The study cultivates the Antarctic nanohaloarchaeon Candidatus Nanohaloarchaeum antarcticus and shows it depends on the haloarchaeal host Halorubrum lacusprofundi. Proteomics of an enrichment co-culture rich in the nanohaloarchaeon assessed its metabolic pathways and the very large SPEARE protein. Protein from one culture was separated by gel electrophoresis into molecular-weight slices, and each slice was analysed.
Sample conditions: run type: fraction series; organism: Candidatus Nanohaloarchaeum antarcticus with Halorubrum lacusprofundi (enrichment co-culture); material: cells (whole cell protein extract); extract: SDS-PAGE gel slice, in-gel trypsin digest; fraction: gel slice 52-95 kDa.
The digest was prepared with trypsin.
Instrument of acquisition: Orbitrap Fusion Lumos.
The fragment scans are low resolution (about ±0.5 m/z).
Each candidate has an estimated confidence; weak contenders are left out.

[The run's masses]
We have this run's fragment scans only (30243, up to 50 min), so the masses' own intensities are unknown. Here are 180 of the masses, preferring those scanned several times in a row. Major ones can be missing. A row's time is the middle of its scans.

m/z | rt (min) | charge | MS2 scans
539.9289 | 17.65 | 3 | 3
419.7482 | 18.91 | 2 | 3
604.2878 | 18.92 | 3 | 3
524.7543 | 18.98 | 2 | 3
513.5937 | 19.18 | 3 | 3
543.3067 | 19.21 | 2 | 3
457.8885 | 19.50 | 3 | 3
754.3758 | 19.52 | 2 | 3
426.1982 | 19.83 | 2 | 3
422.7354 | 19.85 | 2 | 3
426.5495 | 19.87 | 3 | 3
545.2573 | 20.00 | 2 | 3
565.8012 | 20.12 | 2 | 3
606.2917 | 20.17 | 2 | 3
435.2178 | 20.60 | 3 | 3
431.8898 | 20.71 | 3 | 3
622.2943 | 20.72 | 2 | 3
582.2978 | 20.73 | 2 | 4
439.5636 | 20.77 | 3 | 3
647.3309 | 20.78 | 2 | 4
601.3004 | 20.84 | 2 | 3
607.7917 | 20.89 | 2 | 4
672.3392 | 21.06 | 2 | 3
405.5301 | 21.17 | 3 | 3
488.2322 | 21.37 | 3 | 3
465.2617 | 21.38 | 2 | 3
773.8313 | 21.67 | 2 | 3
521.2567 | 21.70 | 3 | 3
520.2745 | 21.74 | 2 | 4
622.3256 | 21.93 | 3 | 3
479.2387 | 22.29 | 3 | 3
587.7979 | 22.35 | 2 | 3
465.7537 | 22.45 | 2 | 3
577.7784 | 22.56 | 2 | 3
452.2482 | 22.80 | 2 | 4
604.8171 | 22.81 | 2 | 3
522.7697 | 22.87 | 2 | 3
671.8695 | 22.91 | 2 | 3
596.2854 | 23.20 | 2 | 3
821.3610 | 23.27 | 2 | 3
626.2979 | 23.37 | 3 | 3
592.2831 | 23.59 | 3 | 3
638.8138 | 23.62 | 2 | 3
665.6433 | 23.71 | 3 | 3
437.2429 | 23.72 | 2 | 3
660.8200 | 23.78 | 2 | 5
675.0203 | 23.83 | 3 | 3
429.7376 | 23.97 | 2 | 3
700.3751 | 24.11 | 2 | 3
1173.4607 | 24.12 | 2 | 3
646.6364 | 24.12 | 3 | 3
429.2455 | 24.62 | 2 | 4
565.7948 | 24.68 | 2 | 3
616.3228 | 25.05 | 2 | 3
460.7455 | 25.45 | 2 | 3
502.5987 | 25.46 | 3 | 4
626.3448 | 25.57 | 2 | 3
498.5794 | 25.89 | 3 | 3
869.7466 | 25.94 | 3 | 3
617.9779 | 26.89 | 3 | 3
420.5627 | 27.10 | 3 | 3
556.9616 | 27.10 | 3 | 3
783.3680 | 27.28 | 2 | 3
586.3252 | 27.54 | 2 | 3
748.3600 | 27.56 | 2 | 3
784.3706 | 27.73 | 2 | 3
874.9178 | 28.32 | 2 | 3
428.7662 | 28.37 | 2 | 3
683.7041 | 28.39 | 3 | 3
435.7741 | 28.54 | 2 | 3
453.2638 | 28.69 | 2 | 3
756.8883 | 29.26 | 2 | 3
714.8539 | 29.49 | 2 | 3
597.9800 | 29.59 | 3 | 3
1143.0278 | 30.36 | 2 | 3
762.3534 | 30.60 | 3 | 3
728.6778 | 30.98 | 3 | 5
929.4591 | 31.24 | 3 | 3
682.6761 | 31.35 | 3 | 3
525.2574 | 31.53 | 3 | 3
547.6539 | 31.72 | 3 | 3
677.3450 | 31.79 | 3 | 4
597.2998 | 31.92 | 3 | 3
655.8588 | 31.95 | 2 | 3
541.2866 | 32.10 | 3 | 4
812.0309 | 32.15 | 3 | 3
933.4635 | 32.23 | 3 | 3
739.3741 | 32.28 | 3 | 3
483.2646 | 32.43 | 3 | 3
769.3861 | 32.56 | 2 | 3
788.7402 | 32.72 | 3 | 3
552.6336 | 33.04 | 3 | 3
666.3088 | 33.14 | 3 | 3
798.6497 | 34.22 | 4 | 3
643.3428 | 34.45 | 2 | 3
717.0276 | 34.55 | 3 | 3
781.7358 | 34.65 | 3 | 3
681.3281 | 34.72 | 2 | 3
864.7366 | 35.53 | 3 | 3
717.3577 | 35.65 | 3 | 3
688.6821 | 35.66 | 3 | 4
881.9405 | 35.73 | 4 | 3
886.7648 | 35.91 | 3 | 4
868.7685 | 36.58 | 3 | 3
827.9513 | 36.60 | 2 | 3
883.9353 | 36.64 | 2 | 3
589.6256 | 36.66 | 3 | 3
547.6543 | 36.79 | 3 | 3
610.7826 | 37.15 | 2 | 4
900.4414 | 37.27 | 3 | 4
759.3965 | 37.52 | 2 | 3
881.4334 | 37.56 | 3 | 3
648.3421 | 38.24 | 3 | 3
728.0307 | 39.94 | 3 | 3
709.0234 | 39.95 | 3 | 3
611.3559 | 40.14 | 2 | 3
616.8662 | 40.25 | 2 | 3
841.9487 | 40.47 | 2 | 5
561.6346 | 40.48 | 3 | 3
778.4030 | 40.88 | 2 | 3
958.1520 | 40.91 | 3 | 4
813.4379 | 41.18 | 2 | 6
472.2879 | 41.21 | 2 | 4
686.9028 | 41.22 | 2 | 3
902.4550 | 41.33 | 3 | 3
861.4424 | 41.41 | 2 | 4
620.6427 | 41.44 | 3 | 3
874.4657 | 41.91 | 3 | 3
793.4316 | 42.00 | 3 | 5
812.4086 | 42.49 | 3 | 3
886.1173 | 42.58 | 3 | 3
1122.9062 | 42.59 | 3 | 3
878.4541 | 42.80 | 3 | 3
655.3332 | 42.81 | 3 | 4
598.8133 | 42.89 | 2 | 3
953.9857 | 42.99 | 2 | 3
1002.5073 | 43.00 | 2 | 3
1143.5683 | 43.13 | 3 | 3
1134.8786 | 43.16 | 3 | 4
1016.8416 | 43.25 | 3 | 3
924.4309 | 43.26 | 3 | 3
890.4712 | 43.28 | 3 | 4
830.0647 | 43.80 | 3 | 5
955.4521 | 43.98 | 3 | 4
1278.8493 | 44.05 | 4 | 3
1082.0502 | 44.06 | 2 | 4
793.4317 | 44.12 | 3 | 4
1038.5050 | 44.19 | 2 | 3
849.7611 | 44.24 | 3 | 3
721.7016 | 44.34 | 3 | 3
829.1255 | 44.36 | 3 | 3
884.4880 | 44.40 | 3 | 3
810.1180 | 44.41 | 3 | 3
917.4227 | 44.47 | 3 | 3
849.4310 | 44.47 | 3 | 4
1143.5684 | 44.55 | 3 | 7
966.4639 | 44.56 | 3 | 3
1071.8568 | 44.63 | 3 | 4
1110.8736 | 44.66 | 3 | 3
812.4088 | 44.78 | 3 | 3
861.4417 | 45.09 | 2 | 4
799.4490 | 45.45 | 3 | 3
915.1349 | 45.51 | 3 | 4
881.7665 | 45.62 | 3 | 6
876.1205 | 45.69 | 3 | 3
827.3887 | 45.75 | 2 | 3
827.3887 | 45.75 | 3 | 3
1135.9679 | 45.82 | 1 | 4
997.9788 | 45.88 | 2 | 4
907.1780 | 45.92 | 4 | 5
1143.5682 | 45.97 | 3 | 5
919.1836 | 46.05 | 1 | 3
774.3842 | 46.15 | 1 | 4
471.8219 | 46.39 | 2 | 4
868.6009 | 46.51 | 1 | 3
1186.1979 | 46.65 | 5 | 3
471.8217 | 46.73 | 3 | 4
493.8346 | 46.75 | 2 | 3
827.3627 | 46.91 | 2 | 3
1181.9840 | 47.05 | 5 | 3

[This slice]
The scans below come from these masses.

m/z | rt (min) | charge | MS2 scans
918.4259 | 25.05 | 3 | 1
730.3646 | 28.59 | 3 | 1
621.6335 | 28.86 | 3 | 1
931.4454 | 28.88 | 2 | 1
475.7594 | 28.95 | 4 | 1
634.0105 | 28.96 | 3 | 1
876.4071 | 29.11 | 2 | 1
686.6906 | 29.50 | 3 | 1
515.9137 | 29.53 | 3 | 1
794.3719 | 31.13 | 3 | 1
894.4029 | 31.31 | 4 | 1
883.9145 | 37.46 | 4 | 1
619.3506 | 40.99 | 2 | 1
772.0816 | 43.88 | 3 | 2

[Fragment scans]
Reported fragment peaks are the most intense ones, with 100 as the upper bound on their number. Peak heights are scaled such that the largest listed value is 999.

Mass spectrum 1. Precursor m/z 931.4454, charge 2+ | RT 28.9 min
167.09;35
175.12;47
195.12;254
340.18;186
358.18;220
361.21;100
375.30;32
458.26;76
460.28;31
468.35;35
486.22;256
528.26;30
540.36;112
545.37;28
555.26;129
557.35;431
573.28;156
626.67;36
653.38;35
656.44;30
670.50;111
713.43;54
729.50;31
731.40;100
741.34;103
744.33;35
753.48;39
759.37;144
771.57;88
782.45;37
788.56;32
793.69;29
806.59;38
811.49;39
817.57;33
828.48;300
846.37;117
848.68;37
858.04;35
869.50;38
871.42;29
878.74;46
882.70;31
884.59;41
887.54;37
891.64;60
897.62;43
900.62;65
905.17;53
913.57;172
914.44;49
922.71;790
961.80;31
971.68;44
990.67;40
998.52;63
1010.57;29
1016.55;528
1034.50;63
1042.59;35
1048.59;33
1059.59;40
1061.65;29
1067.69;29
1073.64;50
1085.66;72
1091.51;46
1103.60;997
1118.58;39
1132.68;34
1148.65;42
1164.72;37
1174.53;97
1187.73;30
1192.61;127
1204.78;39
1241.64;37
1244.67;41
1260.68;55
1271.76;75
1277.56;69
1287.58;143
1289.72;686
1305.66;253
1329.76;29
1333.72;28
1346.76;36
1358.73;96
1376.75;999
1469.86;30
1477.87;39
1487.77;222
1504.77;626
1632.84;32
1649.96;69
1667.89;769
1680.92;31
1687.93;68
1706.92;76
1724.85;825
What each peak is:
- y1, 175.12
- y3, 361.21
- y4, 460.28
- y5, 557.35
- y6, 670.50
- y7, 771.57
- y8, 828.48
- y10, 1016.55
- y11, 1103.60
- y12, 1289.72
- y13, 1376.75
- y14, 1504.77
- y15, 1667.89
- y16, 1724.85
- b2, 195.12
- b3, 358.18
- b4, 486.22
- b5, 573.28
- b6, 759.37
- b7, 846.37
- b9, 1034.50
- b10, 1091.51
- b11, 1192.61
- b12, 1305.66
- b16, 1687.93
- y5-NH3, 540.36
- y7-H2O, 753.48
- y8-NH3, 811.49
- y10-H2O, 998.52
- y11-H2O, 1085.66
- y12-H2O, 1271.76
- y13-H2O, 1358.73
- y14-NH3, 1487.77
- y16-H2O, 1706.92
- b3-H2O, 340.18
- b4-H2O, 468.35
- b5-H2O, 555.26
- b6-H2O, 741.34
- b11-H2O, 1174.53
- b12-H2O, 1287.58
- a2, 167.09
- a4, 458.26
- a5, 545.37
- a6, 731.40
- p-H2O²⁺, 922.71
Possible peptides:
* HGYQSWSSTGTLPVGER (99%)

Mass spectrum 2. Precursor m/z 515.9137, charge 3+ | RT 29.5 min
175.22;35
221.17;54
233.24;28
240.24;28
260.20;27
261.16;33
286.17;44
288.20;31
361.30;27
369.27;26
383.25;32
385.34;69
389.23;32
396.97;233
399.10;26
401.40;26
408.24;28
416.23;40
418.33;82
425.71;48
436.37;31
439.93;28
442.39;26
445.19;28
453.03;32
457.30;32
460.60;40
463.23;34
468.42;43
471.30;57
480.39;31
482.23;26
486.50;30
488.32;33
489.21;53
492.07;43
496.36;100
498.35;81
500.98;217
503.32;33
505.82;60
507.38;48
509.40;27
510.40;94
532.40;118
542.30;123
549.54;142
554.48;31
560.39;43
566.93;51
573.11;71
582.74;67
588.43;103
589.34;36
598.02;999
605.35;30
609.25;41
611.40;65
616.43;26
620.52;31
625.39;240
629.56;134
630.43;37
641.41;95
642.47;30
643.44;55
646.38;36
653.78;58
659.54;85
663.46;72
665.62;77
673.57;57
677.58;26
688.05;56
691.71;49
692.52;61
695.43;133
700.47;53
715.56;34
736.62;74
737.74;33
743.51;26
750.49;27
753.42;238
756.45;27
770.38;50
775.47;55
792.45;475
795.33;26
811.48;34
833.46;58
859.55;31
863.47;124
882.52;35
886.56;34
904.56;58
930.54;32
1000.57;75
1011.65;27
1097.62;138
What each peak is:
- y1, 175.22
- y3, 361.30
- y4, 418.33
- y6, 588.43
- y8, 792.45
- y8²⁺, 396.97
- y9, 863.47
- y10, 1000.57
- y10²⁺, 500.98
- y11, 1097.62
- y11²⁺, 549.54
- y12²⁺, 598.02
- b2, 221.17
- b8, 811.48
- y6 13C, 589.34
Possible peptides:
* YGMPPHAGFGLGGER (99%)

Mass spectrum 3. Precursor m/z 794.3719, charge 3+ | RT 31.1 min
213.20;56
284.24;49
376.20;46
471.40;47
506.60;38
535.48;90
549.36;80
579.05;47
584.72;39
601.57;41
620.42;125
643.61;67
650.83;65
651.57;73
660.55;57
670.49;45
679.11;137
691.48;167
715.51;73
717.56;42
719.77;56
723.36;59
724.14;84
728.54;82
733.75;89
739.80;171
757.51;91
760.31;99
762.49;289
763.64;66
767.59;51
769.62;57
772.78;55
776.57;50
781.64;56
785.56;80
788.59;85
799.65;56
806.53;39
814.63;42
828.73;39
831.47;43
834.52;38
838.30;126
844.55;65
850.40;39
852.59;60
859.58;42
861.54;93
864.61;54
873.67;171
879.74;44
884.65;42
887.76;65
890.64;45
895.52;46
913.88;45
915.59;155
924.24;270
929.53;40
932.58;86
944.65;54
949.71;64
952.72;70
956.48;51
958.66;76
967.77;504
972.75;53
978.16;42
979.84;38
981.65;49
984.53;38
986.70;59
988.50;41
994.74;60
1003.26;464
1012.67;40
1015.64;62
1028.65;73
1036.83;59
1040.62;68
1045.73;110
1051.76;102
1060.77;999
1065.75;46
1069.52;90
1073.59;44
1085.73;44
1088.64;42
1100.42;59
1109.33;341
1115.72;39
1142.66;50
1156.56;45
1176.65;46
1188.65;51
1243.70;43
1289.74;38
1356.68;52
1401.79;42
What each peak is:
- y5, 549.36
- y6, 620.42
- y7, 691.48
- y8, 762.49
- y9, 861.54
- y10, 932.58
- y12, 1176.65
- y13, 1289.74
- y16²⁺, 838.30
- y17²⁺, 873.67
- y18²⁺, 924.24
- y19²⁺, 967.77
- y20²⁺, 1003.26
- y21²⁺, 1060.77
- y22²⁺, 1109.33
- y22³⁺, 739.80
- b3, 376.20
- b14²⁺, 760.31
- y9-NH3, 844.55
- y21-H2O²⁺, 1051.76
- b10-H2O, 1073.59
- y8 13C, 763.64
Possible peptides:
* YPDASTANDRLDEAVAAASTEGR selected as M+1 (99%)

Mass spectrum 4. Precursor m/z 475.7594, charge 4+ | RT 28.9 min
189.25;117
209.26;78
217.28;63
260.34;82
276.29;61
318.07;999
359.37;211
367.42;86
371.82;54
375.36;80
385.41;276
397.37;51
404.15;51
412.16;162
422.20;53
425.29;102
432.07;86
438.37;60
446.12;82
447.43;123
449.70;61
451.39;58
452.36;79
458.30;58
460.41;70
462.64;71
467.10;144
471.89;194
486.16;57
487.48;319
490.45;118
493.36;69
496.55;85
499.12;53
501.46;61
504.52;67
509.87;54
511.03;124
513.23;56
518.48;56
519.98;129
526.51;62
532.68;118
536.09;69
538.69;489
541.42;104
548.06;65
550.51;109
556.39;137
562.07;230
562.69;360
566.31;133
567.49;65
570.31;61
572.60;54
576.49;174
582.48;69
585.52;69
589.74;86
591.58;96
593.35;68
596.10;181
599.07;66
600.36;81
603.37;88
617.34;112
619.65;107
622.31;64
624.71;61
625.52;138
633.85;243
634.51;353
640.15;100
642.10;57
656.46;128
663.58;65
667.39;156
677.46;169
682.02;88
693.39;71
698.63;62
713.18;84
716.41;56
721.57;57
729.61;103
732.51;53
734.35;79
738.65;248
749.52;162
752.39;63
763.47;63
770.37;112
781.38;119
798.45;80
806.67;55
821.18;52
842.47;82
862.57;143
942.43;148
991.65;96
What each peak is:
- y2, 260.34
- y3, 359.37
- y4, 487.48
- y5, 634.51
- y5²⁺, 318.07
- y6, 749.52
- y6²⁺, 375.36
- y7, 862.57
- y7²⁺, 432.07
- y8, 991.65
- y8²⁺, 496.55
- y10²⁺, 617.34
- y11²⁺, 682.02
- y12²⁺, 738.65
- y13³⁺, 538.69
- y14²⁺, 842.47
- b2, 217.28
- b4, 425.29
- b6, 667.39
- b7, 781.38
- b9²⁺, 519.98
- b10²⁺, 576.49
- b11²⁺, 633.85
- b14²⁺, 821.18
- y6-NH3, 732.51
- a2, 189.25
Possible peptides:
* DTAHLENKELDFKVIK (99%)

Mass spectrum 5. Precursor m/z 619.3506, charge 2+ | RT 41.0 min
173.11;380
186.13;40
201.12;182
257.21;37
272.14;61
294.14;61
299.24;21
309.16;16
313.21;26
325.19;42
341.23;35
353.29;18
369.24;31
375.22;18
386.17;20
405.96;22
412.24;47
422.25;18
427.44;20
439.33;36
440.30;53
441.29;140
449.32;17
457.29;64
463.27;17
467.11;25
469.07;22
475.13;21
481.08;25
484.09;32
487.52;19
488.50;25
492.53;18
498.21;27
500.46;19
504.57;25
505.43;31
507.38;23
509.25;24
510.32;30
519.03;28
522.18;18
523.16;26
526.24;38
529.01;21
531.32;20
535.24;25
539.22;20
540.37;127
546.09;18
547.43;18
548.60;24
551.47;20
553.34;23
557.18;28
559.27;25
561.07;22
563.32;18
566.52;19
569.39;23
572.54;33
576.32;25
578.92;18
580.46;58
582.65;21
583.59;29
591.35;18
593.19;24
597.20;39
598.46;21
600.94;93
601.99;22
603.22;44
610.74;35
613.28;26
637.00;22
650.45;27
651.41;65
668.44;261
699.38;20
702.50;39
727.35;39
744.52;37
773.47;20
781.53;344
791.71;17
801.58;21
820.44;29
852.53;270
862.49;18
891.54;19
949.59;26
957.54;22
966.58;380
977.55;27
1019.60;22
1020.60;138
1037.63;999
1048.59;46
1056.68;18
What each peak is:
- y2, 294.14
- y3, 441.29
- y4, 540.37
- y5, 668.44
- y6, 781.53
- y7, 852.53
- y8, 966.58
- y9, 1037.63
- b2, 201.12
- b3, 272.14
- b5, 457.29
- y5-NH3, 651.41
- y8-NH3, 949.59
- y9-NH3, 1020.60
- b4-NH3, 369.24
- b5-H2O, 439.33
- b5-NH3, 440.30
- b6-NH3, 553.34
- a2, 173.11
Possible peptides:
* SIANAIQVFFK (99%)

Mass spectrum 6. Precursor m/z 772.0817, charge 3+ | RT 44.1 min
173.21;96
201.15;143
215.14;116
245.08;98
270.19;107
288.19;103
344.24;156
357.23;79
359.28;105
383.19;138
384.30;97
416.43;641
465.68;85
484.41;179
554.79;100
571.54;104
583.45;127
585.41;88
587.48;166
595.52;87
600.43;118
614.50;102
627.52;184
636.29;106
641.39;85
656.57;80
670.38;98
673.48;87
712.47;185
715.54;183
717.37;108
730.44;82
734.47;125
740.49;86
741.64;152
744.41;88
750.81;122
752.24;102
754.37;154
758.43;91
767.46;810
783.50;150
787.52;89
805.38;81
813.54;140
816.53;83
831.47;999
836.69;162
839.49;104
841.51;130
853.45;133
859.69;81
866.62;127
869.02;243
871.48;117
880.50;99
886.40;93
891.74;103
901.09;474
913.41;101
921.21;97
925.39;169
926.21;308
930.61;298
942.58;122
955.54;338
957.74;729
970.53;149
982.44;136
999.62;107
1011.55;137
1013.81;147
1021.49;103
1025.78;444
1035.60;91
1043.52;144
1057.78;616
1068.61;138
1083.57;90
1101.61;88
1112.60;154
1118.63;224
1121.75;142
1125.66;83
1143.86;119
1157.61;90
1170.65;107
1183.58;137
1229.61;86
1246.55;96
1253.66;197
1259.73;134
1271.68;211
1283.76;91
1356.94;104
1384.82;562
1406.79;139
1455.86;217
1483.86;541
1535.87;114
What each peak is:
- y3, 359.28
- y5, 587.48
- y6, 734.47
- y7, 831.47
- y7²⁺, 416.43
- y8, 930.61
- y9, 1043.52
- y12²⁺, 715.54
- y14²⁺, 836.69
- y15²⁺, 901.09
- y16²⁺, 957.74
- y18²⁺, 1057.78
- b2, 201.15
- b10, 1170.65
- b11, 1271.68
- b11²⁺, 636.29
- b12, 1384.82
- b13, 1483.86
- b16²⁺, 921.21
- y7-H2O, 813.54
- b11-H2O, 1253.66
- b11-H2O²⁺, 627.52
- a2, 173.21
- a7, 744.41
- b3-H2O or y2-H2O, 270.19
- b3 or y2, 288.19
Possible peptides:
* AESILEELRETLVPM[+15.9949]IDAIR (99%)

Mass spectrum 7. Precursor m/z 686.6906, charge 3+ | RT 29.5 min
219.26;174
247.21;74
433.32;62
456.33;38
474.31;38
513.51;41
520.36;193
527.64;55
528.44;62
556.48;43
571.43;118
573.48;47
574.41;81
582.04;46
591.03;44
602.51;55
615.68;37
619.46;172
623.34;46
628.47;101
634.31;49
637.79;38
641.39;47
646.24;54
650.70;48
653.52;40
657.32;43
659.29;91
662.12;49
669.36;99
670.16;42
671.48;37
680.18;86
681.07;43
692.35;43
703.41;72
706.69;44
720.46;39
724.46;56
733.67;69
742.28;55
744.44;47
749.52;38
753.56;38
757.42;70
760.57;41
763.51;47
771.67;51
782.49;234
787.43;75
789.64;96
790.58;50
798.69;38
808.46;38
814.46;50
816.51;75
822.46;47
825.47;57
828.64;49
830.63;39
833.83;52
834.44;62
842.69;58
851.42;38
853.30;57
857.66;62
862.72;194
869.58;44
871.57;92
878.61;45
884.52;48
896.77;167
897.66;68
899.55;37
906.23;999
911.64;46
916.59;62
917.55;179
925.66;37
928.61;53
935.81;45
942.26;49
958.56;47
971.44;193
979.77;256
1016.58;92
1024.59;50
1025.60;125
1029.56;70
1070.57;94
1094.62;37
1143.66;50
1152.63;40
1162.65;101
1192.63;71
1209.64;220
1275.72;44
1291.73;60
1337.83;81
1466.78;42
What each peak is: -
Possible peptides: none found

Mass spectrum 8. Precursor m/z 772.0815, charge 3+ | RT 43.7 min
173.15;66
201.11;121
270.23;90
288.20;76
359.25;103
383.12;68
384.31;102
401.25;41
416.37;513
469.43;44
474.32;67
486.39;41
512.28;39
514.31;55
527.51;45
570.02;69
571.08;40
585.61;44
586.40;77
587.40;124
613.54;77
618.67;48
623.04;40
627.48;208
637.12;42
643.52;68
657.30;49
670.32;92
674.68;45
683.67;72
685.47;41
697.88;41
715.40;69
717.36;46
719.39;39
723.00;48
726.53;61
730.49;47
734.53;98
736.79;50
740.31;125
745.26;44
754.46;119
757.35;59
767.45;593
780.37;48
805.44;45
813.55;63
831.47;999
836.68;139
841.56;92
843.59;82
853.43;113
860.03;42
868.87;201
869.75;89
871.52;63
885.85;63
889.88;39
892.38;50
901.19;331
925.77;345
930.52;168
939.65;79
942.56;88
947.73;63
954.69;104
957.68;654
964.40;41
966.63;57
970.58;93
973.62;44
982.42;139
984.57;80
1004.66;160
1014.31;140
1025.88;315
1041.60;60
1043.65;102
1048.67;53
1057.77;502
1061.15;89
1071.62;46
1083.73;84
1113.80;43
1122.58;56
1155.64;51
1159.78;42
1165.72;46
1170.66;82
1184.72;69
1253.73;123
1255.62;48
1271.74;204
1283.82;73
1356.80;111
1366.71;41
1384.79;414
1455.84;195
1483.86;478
The same precursor as scan 6 and at about the same time. Recurring here: scan 6's y7²⁺, y8, y9, y12²⁺, y14²⁺, y15²⁺, y16²⁺ and y18²⁺.
What each peak is:
- y3, 359.25
- y4, 474.32
- y5, 587.40
- y6, 734.53
- y7, 831.47
- y7²⁺, 416.37
- y8, 930.52
- y9, 1043.65
- y12²⁺, 715.40
- y14²⁺, 836.68
- y15²⁺, 901.19
- y16²⁺, 957.68
- y18²⁺, 1057.77
- b2, 201.11
- b4, 401.25
- b5, 514.31
- b9, 1041.60
- b10, 1170.66
- b11, 1271.74
- b12, 1384.79
- b13, 1483.86
- y6-NH3, 717.36
- y7-H2O, 813.55
- b7-H2O, 754.46
- b11-H2O, 1253.73
- b11-H2O²⁺, 627.48
- a2, 173.15
- y2-H2O or b3-H2O, 270.23
- y17²⁺ or b18²⁺, 1014.31
Possible peptides:
* AESILEELRETLVPM[+15.9949]IDAIR (99%)

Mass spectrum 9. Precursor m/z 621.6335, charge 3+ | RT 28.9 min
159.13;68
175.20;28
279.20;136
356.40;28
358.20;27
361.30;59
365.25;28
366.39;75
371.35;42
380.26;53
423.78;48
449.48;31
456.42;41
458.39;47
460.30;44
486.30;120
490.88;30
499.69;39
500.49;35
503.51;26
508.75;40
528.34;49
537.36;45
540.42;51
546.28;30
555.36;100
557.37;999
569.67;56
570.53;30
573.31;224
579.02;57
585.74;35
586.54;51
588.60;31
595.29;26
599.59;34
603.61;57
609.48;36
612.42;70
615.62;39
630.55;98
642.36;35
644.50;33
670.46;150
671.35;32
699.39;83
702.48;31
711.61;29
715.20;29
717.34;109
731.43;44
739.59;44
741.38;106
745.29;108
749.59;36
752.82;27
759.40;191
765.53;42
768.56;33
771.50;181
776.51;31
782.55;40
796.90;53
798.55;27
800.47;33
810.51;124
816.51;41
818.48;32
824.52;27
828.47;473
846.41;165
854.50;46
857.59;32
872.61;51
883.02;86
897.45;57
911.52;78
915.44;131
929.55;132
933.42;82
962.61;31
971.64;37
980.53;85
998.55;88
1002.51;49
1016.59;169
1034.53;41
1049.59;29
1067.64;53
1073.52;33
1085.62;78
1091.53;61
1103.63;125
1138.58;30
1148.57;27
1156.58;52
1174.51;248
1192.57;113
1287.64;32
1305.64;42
What each peak is:
- y1, 175.20
- y3, 361.30
- y4, 460.30
- y5, 557.37
- y5²⁺, 279.20
- y6, 670.46
- y7, 771.50
- y8, 828.47
- y9, 929.55
- y10, 1016.59
- y11, 1103.63
- b3, 358.20
- b4, 486.30
- b5, 573.31
- b6, 759.40
- b7, 846.41
- b8, 933.42
- b9, 1034.53
- b10, 1091.53
- b10²⁺, 546.28
- b11, 1192.57
- b12, 1305.64
- y8-H2O, 810.51
- y10-H2O, 998.55
- b5-H2O, 555.36
- b6-H2O, 741.38
- b8-H2O, 915.44
- b10-H2O, 1073.52
- b11-H2O, 1174.51
- b12-H2O, 1287.64
- immonium W, 159.13
- y6 13C, 671.35
Possible peptides:
* HGYQSWSSTGTLPVGER selected as M+1 (99%)

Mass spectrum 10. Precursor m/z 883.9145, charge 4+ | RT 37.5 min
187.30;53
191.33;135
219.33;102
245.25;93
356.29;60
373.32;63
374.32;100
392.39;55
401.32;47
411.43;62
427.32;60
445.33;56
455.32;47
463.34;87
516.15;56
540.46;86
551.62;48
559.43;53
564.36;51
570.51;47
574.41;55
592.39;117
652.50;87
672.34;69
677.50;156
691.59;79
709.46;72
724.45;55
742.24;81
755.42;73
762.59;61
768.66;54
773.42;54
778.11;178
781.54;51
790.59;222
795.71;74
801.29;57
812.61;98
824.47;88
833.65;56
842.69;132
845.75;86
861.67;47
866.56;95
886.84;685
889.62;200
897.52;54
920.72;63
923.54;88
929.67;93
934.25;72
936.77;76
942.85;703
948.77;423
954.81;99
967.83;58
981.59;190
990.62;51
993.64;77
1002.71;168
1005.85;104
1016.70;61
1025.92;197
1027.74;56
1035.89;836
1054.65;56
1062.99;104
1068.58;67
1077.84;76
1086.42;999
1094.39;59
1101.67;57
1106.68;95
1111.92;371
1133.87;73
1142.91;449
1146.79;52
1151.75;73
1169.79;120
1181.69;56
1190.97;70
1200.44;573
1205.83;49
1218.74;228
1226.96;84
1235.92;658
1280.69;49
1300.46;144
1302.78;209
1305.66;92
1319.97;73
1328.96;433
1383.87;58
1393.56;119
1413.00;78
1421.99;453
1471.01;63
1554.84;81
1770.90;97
What each peak is:
- y3, 411.43
- y4, 540.46
- y5, 677.50
- y6, 790.59
- y7, 889.62
- y8, 1002.71
- y9²⁺, 570.51
- y10, 1302.78
- y11²⁺, 709.46
- y12, 1554.84
- y12²⁺, 778.11
- y13²⁺, 842.69
- y14, 1770.90
- y15²⁺, 942.85
- y16²⁺, 1035.89
- y17²⁺, 1086.42
- y18²⁺, 1142.91
- y19²⁺, 1200.44
- y20²⁺, 1235.92
- y20³⁺, 824.47
- y21²⁺, 1300.46
- y22²⁺, 1328.96
- y23²⁺, 1393.56
- y24²⁺, 1421.99
- y27³⁺, 1062.99
- b2, 219.33
- b4, 463.34
- b5, 592.39
- y20-H2O²⁺, 1226.96
- b5-H2O, 574.41
- a5, 564.36
Possible peptides:
* AFEDEVGEGEADLTWISEHDYHLVLHEVHR (99%)

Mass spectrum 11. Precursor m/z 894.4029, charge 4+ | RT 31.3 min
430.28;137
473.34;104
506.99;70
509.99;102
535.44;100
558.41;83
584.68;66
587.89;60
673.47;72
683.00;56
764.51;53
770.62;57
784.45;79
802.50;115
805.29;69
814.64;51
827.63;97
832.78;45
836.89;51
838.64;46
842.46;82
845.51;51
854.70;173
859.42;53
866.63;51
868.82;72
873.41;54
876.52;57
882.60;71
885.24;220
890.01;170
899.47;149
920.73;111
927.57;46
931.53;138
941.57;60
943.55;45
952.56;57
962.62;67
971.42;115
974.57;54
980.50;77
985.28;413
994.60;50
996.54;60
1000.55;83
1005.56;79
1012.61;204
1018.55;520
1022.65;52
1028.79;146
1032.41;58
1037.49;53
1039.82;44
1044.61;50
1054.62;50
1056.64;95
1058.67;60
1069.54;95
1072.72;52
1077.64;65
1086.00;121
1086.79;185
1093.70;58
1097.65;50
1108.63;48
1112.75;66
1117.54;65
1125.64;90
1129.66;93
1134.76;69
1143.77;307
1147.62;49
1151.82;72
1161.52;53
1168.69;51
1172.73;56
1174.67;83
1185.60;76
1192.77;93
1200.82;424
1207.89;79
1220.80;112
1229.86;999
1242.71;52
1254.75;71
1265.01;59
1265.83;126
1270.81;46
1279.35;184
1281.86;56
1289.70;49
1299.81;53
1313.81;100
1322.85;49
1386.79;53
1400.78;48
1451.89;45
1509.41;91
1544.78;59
What each peak is:
- y4, 430.28
- y5, 558.41
- y6, 673.47
- y7, 802.50
- y8, 931.53
- y9, 1018.55
- y9²⁺, 509.99
- y10, 1117.54
- y11, 1174.67
- y11²⁺, 587.89
- y24³⁺, 854.70
- b9, 899.47
- b10, 1012.61
- b11, 1125.64
- b12, 1254.75
- b18²⁺, 927.57
- y7-H2O, 784.45
- y9-H2O, 1000.55
- b10-H2O, 994.60
- b11-NH3, 1108.63
Possible peptides:
* DLADRGAAELIEGAREDAEGDDEGVSEEDKPEGK selected as M+2 (90%)

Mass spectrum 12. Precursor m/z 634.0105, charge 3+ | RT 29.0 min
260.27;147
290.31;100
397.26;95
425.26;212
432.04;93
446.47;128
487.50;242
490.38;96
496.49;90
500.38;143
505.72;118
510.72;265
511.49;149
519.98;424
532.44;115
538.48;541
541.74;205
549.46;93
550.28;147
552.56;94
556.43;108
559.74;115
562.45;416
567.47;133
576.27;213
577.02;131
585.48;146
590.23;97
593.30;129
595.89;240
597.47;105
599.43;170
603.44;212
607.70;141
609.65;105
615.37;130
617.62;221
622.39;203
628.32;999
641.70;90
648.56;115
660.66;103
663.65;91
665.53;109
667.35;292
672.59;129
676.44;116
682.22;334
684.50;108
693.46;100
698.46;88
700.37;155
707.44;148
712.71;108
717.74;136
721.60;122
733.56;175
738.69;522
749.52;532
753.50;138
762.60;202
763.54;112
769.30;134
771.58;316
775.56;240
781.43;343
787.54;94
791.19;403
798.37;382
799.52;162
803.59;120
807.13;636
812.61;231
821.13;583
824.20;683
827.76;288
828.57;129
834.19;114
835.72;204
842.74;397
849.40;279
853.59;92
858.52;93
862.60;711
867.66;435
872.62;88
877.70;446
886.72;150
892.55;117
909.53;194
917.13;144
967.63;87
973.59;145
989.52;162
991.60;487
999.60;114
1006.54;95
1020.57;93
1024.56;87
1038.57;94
The same neutral mass as scan 4, in a different charge state and at about the same time. Recurring here: scan 4's y6, y7, y8, y8²⁺, y10²⁺, y11²⁺, y12²⁺ and y14²⁺.
What each peak is:
- y2, 260.27
- y6, 749.52
- y7, 862.60
- y8, 991.60
- y8²⁺, 496.49
- y10²⁺, 617.62
- y11²⁺, 682.22
- y12²⁺, 738.69
- y13²⁺, 807.13
- y14²⁺, 842.74
- b4, 425.26
- b6, 667.35
- b7, 781.43
- b8, 909.53
- b9, 1038.57
- b9²⁺, 519.98
- b12²⁺, 707.44
- b13²⁺, 771.58
- b14²⁺, 821.13
- b15²⁺, 877.70
- y13³⁺ or b5, 538.48
- p-H2O³⁺, 628.32
Possible peptides:
* DTAHLENKELDFKVIK (99%)

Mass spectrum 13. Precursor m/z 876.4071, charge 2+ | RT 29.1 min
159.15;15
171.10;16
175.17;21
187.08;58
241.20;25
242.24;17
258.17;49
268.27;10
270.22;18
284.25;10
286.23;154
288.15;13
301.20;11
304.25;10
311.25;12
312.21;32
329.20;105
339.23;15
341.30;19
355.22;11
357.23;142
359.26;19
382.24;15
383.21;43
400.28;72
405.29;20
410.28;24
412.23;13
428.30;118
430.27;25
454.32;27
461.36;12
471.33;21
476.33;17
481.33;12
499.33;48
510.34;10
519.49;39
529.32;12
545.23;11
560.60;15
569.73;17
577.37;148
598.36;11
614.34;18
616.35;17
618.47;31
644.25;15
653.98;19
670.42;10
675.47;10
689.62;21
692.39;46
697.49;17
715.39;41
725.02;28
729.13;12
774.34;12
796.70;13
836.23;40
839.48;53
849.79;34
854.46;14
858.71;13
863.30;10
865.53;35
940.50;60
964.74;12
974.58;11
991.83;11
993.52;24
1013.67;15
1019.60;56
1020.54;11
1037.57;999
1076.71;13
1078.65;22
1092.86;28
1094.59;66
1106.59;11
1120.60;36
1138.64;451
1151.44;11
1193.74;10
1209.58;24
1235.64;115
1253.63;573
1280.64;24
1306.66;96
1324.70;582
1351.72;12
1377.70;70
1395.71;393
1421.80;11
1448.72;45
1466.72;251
What each peak is:
- y1, 175.17
- y3, 405.29
- y5, 577.37
- y6, 692.39
- y7, 839.48
- y8, 940.50
- y9, 1037.57
- y9²⁺, 519.49
- y10, 1138.64
- y11, 1253.63
- y12, 1324.70
- y13, 1395.71
- y14, 1466.72
- b2, 187.08
- b3, 286.23
- b4, 357.23
- b5, 428.30
- b6, 499.33
- b8, 715.39
- y9-H2O, 1019.60
- y10-H2O, 1120.60
- y11-H2O, 1235.64
- y11-H2O²⁺, 618.47
- y12-H2O, 1306.66
- y13-H2O, 1377.70
- b5-H2O, 410.28
- a3, 258.17
- a4, 329.20
- a5, 400.28
- a6, 471.33
Possible peptides:
* DAVAAADTPTFDTATER (99%)

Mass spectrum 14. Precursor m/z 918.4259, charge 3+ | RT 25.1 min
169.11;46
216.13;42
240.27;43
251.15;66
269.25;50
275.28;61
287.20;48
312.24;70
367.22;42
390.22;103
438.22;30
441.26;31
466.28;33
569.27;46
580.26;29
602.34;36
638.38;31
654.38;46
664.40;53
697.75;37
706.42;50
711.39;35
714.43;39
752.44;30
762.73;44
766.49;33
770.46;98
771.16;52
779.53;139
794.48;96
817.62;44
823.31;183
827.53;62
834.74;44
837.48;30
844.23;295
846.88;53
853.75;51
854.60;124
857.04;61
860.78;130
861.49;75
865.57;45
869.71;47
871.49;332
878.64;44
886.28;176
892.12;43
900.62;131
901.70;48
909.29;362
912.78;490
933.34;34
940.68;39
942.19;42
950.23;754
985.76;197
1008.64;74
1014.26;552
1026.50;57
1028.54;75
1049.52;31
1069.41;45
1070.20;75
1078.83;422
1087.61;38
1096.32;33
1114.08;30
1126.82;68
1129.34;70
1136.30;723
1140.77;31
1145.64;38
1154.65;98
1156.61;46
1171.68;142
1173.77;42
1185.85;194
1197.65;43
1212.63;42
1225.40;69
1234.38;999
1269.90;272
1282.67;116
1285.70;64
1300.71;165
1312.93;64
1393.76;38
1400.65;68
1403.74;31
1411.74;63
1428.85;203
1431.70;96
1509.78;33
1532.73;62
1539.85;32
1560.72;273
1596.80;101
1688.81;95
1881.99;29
What each peak is:
- y3, 390.22
- y5, 602.34
- y7, 770.46
- y8, 871.49
- y10, 1087.61
- y15²⁺, 779.53
- y16²⁺, 844.23
- y18²⁺, 950.23
- y19²⁺, 985.76
- y20²⁺, 1014.26
- y21²⁺, 1078.83
- y22²⁺, 1136.30
- y23²⁺, 1185.85
- y24²⁺, 1234.38
- y24³⁺, 823.31
- y25²⁺, 1269.90
- b2, 216.13
- b3, 287.20
- b15, 1411.74
- b15²⁺, 706.42
- y7-H2O, 752.44
- b4-NH3, 367.22
- b5-NH3, 466.28
- b6-H2O, 580.26
- b11-H2O, 1049.52
- p-H2O³⁺, 912.78
Possible peptides:
* QSAPVDEGAPDESAGRVTDTPAPDSQR (99%)

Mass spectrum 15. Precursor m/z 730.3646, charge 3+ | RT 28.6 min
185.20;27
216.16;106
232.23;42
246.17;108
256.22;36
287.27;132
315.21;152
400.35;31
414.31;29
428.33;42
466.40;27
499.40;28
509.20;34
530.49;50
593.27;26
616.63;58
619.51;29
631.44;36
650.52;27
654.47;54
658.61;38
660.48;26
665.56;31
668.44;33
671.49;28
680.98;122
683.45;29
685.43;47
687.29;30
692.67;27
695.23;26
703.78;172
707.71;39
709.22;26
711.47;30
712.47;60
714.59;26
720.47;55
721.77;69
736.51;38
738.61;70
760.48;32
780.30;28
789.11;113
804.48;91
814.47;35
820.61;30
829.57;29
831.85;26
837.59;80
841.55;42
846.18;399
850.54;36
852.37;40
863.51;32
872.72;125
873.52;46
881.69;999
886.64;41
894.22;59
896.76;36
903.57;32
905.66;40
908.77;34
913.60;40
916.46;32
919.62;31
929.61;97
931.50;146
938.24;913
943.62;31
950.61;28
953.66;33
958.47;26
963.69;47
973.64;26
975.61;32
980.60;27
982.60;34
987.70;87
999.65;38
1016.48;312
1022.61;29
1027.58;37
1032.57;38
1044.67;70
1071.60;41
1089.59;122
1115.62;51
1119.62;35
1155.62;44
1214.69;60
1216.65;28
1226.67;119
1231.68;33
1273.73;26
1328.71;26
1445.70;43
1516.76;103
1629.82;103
What each peak is:
- y2, 246.17
- y8, 804.48
- y9, 903.57
- y12, 1231.68
- y13²⁺, 680.98
- y14²⁺, 738.61
- y15²⁺, 789.11
- y16²⁺, 846.18
- y17²⁺, 881.69
- y18²⁺, 938.24
- y19²⁺, 987.70
- y20²⁺, 1016.48
- y21²⁺, 1044.67
- b3, 216.16
- b4, 315.21
- b5, 428.33
- b8, 714.59
- b9, 829.57
- b10, 958.47
- y4-H2O, 414.31
- y17-H2O²⁺, 872.72
- a4, 287.27
Possible peptides:
* TGGVIANTDEGDRVATTVADAR (98%)

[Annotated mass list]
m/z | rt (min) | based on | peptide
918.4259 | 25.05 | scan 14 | QSAPVDEGAPDESAGRVTDTPAPDSQR
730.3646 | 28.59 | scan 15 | TGGVIANTDEGDRVATTVADAR
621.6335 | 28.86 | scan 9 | HGYQSWSSTGTLPVGER selected as M+1
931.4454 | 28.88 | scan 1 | HGYQSWSSTGTLPVGER
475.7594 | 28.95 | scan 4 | DTAHLENKELDFKVIK
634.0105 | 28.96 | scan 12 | DTAHLENKELDFKVIK
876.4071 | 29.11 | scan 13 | DAVAAADTPTFDTATER
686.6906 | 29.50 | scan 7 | not assigned
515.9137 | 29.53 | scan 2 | YGMPPHAGFGLGGER
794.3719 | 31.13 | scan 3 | YPDASTANDRLDEAVAAASTEGR selected as M+1
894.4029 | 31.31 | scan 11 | DLADRGAAELIEGAREDAEGDDEGVSEEDKPEGK selected as M+2
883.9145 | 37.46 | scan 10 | AFEDEVGEGEADLTWISEHDYHLVLHEVHR
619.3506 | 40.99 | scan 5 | SIANAIQVFFK
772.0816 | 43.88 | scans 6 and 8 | AESILEELRETLVPM[+15.9949]IDAIR